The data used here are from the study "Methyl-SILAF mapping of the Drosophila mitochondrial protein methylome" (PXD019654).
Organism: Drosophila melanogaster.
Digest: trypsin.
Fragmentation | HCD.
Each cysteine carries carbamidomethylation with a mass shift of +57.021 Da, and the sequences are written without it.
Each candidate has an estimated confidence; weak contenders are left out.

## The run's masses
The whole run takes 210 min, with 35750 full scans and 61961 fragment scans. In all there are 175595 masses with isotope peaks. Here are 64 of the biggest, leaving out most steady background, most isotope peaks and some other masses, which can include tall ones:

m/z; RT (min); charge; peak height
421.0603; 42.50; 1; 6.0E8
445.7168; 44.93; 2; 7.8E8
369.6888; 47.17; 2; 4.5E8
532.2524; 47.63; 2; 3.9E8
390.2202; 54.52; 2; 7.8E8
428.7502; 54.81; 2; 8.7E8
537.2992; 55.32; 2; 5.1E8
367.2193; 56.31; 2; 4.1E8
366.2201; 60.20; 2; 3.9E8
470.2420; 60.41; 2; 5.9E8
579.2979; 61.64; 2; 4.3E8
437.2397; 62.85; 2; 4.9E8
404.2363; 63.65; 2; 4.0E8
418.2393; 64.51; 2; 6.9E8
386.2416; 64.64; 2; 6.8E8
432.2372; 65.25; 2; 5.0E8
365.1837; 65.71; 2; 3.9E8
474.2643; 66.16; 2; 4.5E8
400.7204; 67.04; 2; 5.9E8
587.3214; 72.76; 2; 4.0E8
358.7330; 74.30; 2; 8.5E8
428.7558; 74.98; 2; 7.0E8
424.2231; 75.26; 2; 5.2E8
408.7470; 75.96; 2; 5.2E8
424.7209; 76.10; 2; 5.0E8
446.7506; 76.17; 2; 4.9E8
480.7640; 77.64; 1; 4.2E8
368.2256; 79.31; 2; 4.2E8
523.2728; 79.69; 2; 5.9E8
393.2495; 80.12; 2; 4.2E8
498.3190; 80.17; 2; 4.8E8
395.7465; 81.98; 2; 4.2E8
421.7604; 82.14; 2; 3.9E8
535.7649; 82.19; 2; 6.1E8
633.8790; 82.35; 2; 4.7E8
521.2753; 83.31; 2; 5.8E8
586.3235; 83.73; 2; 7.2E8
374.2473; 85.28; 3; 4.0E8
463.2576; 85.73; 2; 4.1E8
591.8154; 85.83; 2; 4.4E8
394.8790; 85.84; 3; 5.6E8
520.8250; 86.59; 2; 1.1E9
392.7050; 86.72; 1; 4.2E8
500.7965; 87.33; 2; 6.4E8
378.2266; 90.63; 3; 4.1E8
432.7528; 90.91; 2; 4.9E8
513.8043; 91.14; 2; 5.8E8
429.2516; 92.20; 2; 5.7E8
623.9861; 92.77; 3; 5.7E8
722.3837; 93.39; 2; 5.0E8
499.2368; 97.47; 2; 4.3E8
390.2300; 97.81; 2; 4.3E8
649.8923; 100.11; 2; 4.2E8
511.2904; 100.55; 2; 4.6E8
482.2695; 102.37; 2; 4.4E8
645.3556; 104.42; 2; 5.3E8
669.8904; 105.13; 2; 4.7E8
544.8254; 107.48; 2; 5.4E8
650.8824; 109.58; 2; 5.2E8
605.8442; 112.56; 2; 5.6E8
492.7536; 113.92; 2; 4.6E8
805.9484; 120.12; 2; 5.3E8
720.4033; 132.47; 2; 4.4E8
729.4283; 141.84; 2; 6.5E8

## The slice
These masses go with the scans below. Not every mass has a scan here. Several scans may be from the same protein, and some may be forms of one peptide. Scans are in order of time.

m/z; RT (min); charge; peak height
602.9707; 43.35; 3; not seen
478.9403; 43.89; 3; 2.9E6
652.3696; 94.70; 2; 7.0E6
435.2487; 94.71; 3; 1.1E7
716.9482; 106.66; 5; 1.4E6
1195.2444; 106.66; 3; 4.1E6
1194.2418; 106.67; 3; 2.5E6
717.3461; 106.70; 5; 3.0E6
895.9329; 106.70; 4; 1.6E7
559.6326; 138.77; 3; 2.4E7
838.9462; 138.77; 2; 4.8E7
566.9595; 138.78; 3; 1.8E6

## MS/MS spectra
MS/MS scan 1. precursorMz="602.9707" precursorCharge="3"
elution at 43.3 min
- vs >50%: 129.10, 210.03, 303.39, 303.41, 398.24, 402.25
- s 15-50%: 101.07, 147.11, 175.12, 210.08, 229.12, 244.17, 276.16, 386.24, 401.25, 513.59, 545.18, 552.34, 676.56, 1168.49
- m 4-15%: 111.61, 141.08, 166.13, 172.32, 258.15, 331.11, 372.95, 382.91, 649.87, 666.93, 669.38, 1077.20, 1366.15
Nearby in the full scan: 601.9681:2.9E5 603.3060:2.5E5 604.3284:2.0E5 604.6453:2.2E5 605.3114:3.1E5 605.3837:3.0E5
Likeliest peptide: unidentified

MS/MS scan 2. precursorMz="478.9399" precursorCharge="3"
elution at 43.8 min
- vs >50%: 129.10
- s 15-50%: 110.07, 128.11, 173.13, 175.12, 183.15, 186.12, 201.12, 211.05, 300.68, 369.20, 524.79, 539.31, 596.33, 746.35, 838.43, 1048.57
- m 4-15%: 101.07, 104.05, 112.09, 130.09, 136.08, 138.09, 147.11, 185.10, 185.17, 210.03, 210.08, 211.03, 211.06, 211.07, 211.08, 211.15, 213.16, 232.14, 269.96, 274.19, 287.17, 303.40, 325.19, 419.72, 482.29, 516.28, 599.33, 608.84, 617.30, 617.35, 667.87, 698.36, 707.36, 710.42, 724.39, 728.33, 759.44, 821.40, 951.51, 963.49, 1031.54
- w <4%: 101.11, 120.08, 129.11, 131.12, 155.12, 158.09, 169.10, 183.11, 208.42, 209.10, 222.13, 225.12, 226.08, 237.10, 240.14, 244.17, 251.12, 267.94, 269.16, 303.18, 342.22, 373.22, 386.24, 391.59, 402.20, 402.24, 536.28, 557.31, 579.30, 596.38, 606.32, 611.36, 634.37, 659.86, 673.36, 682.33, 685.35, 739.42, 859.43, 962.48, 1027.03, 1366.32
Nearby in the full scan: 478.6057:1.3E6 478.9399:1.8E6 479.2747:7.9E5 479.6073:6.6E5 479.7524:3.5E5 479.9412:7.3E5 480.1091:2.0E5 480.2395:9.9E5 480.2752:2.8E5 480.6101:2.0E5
Likeliest peptide: GKTVPSTLEGFAVK as its M+1 isotope
Confidence in the match: weak
Protein: a variant or close relative of CG6459 protein (CG6459, A0APE4), if the peptide is right
Fragment annotation: 101.11 is immonium K, 120.08 is immonium F, 129.10 is y1-H2O, 130.09 is y1-NH3, 147.11 is y1, 169.10 is b2-NH3, 186.12 is b2, 269.16 is b3-H2O, 287.17 is b3, 373.22 is y7-H2O++, 386.24 is b4, 516.28 is y10-NH3++, 524.79 is y10++, 951.51 is y9, 1031.54 is y10-NH3, 1048.57 is y10

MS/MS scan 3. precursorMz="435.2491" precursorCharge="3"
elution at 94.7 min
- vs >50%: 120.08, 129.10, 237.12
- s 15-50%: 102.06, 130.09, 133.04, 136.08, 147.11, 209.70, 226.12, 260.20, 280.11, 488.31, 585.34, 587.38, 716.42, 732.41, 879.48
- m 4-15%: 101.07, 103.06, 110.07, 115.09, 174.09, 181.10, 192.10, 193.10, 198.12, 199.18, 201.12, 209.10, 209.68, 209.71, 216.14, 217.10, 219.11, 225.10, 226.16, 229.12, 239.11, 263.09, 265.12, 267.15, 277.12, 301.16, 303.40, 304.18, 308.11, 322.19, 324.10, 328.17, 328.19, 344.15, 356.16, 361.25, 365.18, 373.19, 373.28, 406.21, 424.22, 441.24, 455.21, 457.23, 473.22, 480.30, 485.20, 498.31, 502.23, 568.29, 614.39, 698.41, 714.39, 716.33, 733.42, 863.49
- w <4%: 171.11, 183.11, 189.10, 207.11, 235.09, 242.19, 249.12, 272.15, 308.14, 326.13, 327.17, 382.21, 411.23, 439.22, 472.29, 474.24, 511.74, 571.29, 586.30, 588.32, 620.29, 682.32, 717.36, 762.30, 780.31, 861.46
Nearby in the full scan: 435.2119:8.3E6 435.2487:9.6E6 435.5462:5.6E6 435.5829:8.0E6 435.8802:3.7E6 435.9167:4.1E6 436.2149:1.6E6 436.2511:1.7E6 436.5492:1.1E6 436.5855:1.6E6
Likeliest peptide: SKPQFEVDIIK
Confidence in the match: very strong
Protein: CG6459 protein (CG6459, A0APE4)
Fragment annotation: 101.07 is immonium Q, 102.06 is immonium E, 120.08 is immonium F, 129.10 is y1-H2O, 130.09 is y1-NH3, 147.11 is y1, 198.12 is b2-H2O, 216.14 is b2, 242.19 is y2-H2O, 260.20 is y2, 326.13 is int. EVD-H2O, 328.19 is int. VDI, 344.15 is int. EVD, 373.19 is int. PQF, 373.28 is y3, 424.22 is b4-NH3, 441.24 is b4, 457.23 is int. EVDI, 488.31 is y4, 502.23 is int. PQFE, 571.29 is b5-NH3, 587.38 is y5, 588.32 is b5, 698.41 is y6-H2O, 716.33 is int. PQFEVD, 716.42 is y6, 717.36 is b6, 863.49 is y7
Looks chimeric with: TYCFFSHTIK (3+), giving 265.12 is b2, 361.25 is y3, 498.31 is y4, 585.34 is y5, 732.41 is y6, 879.48 is y7

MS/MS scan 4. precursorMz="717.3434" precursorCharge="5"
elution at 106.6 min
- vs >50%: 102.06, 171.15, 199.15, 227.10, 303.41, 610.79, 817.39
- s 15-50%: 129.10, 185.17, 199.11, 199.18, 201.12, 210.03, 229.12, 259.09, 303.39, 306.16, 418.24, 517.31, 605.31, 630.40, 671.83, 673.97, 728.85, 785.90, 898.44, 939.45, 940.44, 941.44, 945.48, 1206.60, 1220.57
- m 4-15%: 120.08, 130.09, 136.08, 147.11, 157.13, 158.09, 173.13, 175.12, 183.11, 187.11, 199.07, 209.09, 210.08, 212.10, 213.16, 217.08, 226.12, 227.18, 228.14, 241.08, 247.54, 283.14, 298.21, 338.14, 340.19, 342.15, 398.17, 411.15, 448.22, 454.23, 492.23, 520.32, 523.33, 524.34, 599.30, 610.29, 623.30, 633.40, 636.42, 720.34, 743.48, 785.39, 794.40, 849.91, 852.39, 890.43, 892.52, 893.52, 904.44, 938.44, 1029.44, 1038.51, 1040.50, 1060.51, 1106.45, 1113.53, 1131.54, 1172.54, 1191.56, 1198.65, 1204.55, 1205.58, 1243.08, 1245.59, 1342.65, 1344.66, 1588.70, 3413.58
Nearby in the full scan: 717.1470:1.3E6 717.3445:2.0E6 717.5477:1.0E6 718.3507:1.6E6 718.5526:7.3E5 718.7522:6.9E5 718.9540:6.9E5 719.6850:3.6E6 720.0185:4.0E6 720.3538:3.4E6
Likeliest peptide: VVVSFN[Deamidated]VNHTVDSEEEPEINPNADKPDLGEMR as its M+1 isotope
Confidence in the match: weak
Lower-ranked matches: VVVSFNVN[Deamidated]HTVDSEEEPEINPNADKPDLGEMR as its M+1 isotope [weak]; VVVSFNVNHTVDSEEEPEINPNADKPDLGEMR as its M+2 isotope [very weak]
Protein: CG6459 protein (CG6459, A0APE4)
Fragment annotation, assuming the first: 102.06 is immonium E, 120.08 is immonium F, 158.09 is y1-NH3, 171.15 is a2, 175.12 is y1, 199.15 is b2, 283.14 is int. PNA, 298.21 is b3, 306.16 is y2, 340.19 is int. PEI, 398.17 is int. PNAD, 448.22 is y12+++, 454.23 is int. PEIN, 492.23 is y4, 599.30 is y16+++, 605.31 is y5, 623.30 is y11++, 671.83 is y12++, 720.34 is y6, 728.85 is y13++, 785.39 is y14++, 785.90 is y14++ iso1, 817.39 is y7, 849.91 is y15++, 898.44 is y16++, 945.48 is y8, 1060.51 is y9, 1113.53 is y10-H2O, 1131.54 is y10, 1245.59 is y11, 1342.65 is y12

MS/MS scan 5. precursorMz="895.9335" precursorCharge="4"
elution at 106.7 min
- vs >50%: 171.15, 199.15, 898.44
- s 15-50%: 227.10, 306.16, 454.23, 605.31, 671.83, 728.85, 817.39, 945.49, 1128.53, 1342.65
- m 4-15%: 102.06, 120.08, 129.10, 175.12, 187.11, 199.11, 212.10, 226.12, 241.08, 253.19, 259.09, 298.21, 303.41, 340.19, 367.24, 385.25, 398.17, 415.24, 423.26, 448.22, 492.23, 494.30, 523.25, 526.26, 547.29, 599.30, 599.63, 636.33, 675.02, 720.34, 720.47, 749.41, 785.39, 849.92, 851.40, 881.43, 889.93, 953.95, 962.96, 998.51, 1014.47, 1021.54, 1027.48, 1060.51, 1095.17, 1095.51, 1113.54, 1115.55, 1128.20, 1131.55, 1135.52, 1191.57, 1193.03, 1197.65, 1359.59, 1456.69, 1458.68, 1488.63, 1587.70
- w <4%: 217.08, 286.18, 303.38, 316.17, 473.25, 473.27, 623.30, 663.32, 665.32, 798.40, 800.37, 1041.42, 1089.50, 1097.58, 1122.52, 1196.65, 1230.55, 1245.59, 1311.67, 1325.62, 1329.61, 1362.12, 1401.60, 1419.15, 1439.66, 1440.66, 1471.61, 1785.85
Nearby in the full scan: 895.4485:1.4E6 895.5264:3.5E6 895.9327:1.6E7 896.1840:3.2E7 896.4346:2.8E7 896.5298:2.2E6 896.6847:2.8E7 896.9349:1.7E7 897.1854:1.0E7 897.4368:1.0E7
Likeliest peptide: VVVSFNVNHTVDSEEEPEINPNADKPDLGEMR
Confidence in the match: very strong
Protein: CG6459 protein (CG6459, A0APE4)
Fragment annotation: 102.06 is immonium E, 120.08 is immonium F, 171.15 is a2, 175.12 is y1, 187.11 is int. VS, 199.11 is int. EP-CO, 199.15 is b2, 212.10 is int. NP, 217.08 is int. SE, 227.10 is int. EP, 241.08 is int. EE-H2O, 259.09 is int. EE, 286.18 is int. VVS, 298.21 is b3, 306.16 is y2, 340.19 is int. PEI, 367.24 is b4-H2O, 385.25 is b4, 398.17 is int. PNAD, 448.22 is y12+++, 454.23 is int. PEIN, 473.25 is y8++, 492.23 is y4, 526.26 is int. PNADK, 599.30 is y16+++, 599.63 is y16+++ iso1, 605.31 is y5, 623.30 is y11++, 663.32 is y12-NH3++, 671.83 is y12++, 720.34 is y6, 728.85 is y13++, 785.39 is y14++, 800.37 is y7-NH3, 817.39 is y7, 849.92 is y15++, 889.93 is y16-NH3++, 898.44 is y16++, 945.49 is y8, 953.95 is y17-H2O++, 962.96 is y17++, 1027.48 is y18++, 1060.51 is y9, 1095.17 is y29+++, 1095.51 is y29+++ iso1, 1097.58 is b10, 1113.54 is y10-H2O, 1128.20 is y30+++, 1128.53 is y30+++ iso1, 1131.55 is y10, 1135.52 is y20++, 1193.03 is y21++, 1196.65 is b11, 1197.65 is b11 iso1, 1245.59 is y11, 1311.67 is b12, 1325.62 is y12-NH3, 1342.65 is y12, 1439.66 is y13-NH3, 1440.66 is y13-NH3 iso1, 1456.69 is y13, 1785.85 is b16

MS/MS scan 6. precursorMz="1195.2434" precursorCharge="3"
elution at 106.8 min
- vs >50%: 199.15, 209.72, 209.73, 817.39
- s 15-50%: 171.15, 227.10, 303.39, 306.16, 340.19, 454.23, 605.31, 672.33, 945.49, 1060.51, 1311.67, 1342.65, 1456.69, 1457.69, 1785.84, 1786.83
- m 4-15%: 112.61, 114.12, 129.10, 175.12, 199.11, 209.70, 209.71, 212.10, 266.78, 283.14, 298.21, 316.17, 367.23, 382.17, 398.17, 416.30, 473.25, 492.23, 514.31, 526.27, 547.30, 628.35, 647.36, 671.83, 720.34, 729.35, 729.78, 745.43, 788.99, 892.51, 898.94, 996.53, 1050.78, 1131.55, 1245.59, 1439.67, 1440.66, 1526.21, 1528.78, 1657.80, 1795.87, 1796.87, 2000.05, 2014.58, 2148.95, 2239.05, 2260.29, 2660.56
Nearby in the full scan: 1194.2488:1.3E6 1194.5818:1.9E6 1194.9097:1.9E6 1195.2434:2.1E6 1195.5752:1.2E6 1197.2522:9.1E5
Likeliest peptide: VVVSFNVNHTVDSEEEPEINPNADKPDLGEMR as its M+3 isotope
Confidence in the match: moderate
Lower-ranked matches: VVVSFNVNHTVDSEEEPEIN[Deamidated]PNADKPDLGEMR as its M+2 isotope [very weak]
Protein: CG6459 protein (CG6459, A0APE4)
Fragment annotation, assuming the first: 171.15 is a2, 175.12 is y1, 199.11 is int. EP-CO, 199.15 is b2, 212.10 is int. NP, 227.10 is int. EP, 283.14 is int. PNA, 298.21 is b3, 306.16 is y2, 340.19 is int. PEI, 367.23 is b4-H2O, 398.17 is int. PNAD, 454.23 is int. PEIN, 473.25 is y8++, 492.23 is y4, 514.31 is b5-H2O, 526.27 is int. PNADK, 605.31 is y5, 628.35 is b6-H2O, 671.83 is y12++, 672.33 is y12++ iso1, 720.34 is y6, 745.43 is b7, 817.39 is y7, 945.49 is y8, 996.53 is b9, 1060.51 is y9, 1131.55 is y10, 1245.59 is y11, 1311.67 is b12, 1342.65 is y12, 1439.67 is y13-NH3, 1456.69 is y13, 1457.69 is y13 iso1, 1785.84 is b16, 1795.87 is y16, 1796.87 is y16 iso1, 2239.05 is b20

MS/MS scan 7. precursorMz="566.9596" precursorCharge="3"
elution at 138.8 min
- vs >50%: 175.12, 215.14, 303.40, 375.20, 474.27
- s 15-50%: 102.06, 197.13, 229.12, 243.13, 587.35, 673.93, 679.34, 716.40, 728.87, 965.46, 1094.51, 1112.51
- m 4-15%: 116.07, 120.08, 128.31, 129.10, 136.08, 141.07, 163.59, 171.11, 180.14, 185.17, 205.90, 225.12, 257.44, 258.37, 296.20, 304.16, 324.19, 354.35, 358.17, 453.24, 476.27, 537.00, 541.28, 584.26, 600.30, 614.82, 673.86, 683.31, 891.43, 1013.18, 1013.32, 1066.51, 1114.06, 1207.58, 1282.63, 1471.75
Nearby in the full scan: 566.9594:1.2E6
Likeliest peptide: ELVEFLTEEIVAER + a sodium ion in place of a proton (+21.982 Da) (site open)
Confidence in the match: strong
Protein: CG6459 protein (CG6459, A0APE4)
Fragment annotation: 102.06 is a1, 120.08 is immonium F, 171.11 is int. VA, 175.12 is y1, 215.14 is a2, 225.12 is b2-H2O, 229.12 is int. VE, 243.13 is b2, 304.16 is y2, 324.19 is b3-H2O, 358.17 is y3-NH3, 375.20 is y3, 453.24 is b4-H2O, 474.27 is y4, 541.28 is y9++, 587.35 is y5, 600.30 is b5-H2O, 614.82 is y10++, 679.34 is y11++, 716.40 is y6, 728.87 is y12++, 965.46 is b8-H2O, 1094.51 is b9-H2O, 1112.51 is b9, 1207.58 is b10-H2O

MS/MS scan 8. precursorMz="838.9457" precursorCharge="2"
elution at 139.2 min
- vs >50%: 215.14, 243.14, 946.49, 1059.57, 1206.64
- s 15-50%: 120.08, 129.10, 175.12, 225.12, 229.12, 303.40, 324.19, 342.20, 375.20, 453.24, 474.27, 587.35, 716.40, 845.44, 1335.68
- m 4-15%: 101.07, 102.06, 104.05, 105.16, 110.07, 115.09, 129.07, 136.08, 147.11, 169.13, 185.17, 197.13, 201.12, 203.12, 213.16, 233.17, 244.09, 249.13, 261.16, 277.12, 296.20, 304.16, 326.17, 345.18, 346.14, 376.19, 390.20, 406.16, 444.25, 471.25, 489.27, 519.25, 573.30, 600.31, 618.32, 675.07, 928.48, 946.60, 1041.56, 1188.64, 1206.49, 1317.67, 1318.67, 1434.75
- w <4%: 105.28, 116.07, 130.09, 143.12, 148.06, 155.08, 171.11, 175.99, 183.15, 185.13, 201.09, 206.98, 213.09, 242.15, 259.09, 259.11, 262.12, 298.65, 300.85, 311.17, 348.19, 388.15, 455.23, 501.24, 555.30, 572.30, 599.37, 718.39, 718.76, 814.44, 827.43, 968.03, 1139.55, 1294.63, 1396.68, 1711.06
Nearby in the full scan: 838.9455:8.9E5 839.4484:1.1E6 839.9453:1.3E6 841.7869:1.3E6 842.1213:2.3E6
Relative to scan 7, the neutral mass is about 21.98 Da lighter. Recurring here: scan 7's b2, y1, y2, y3, y4, y5 and y6.
Likeliest peptide: ELVEFLTEEIVAER
Confidence in the match: very strong
Protein: CG6459 protein (CG6459, A0APE4)
Fragment annotation: 102.06 is a1, 120.08 is immonium F, 143.12 is int. VA-CO, 171.11 is int. VA, 175.12 is y1, 185.17 is int. LV-CO, 201.09 is int. AE, 201.12 is int. VE-CO, 213.16 is int. LV, 215.14 is a2, 225.12 is b2-H2O, 229.12 is int. VE, 233.17 is int. FL-CO, 243.14 is b2, 249.13 is int. EF-CO, 259.09 is int. EE, 259.11 is int. EF-H2O, 261.16 is int. FL, 277.12 is int. EF, 304.16 is y2, 324.19 is b3-H2O, 342.20 is b3, 375.20 is y3, 376.19 is int. VEF, 390.20 is int. EFL, 453.24 is b4-H2O, 471.25 is b4, 474.27 is y4, 489.27 is int. LVEF, 587.35 is y5, 600.31 is b5-H2O, 618.32 is b5, 716.40 is y6, 814.44 is b7-H2O, 827.43 is y7-H2O, 845.44 is y7, 928.48 is y8-H2O, 946.49 is y8, 1041.56 is y9-H2O, 1059.57 is y9, 1188.64 is y10-H2O, 1206.64 is y10, 1317.67 is y11-H2O, 1318.67 is y11-H2O iso1, 1335.68 is y11, 1434.75 is y12

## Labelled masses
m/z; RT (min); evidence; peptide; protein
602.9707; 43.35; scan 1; unlabelled; -
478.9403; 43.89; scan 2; GKTVPSTLEGFAVK as its M+1 isotope (uncertain); a variant or close relative of CG6459 protein (A0APE4), if the peptide is right
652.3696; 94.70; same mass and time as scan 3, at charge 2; SKPQFEVDIIK; CG6459 protein (A0APE4)
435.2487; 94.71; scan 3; SKPQFEVDIIK; CG6459 protein (A0APE4)
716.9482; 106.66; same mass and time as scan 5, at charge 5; VVVSFNVNHTVDSEEEPEINPNADKPDLGEMR; CG6459 protein (A0APE4)
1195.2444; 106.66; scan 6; VVVSFNVNHTVDSEEEPEINPNADKPDLGEMR as its M+3 isotope (uncertain); CG6459 protein (A0APE4)
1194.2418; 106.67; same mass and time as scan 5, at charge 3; VVVSFNVNHTVDSEEEPEINPNADKPDLGEMR; CG6459 protein (A0APE4)
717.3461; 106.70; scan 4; VVVSFN[Deamidated]VNHTVDSEEEPEINPNADKPDLGEMR as its M+1 isotope (uncertain); CG6459 protein (A0APE4)
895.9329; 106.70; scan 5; VVVSFNVNHTVDSEEEPEINPNADKPDLGEMR; CG6459 protein (A0APE4)
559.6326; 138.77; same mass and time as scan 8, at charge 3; ELVEFLTEEIVAER; CG6459 protein (A0APE4)
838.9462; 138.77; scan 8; ELVEFLTEEIVAER; CG6459 protein (A0APE4)
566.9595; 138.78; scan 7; ELVEFLTEEIVAER + a sodium ion in place of a proton (+21.982 Da) (site open); CG6459 protein (A0APE4)

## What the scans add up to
- Scans 3, 4, 5, 6, 7 and 8: 3 peptides of CG6459 protein (CG6459, A0APE4). These scans cover residues 72-85 and 120-162 of its 263 residues. Scan 2 may belong here too.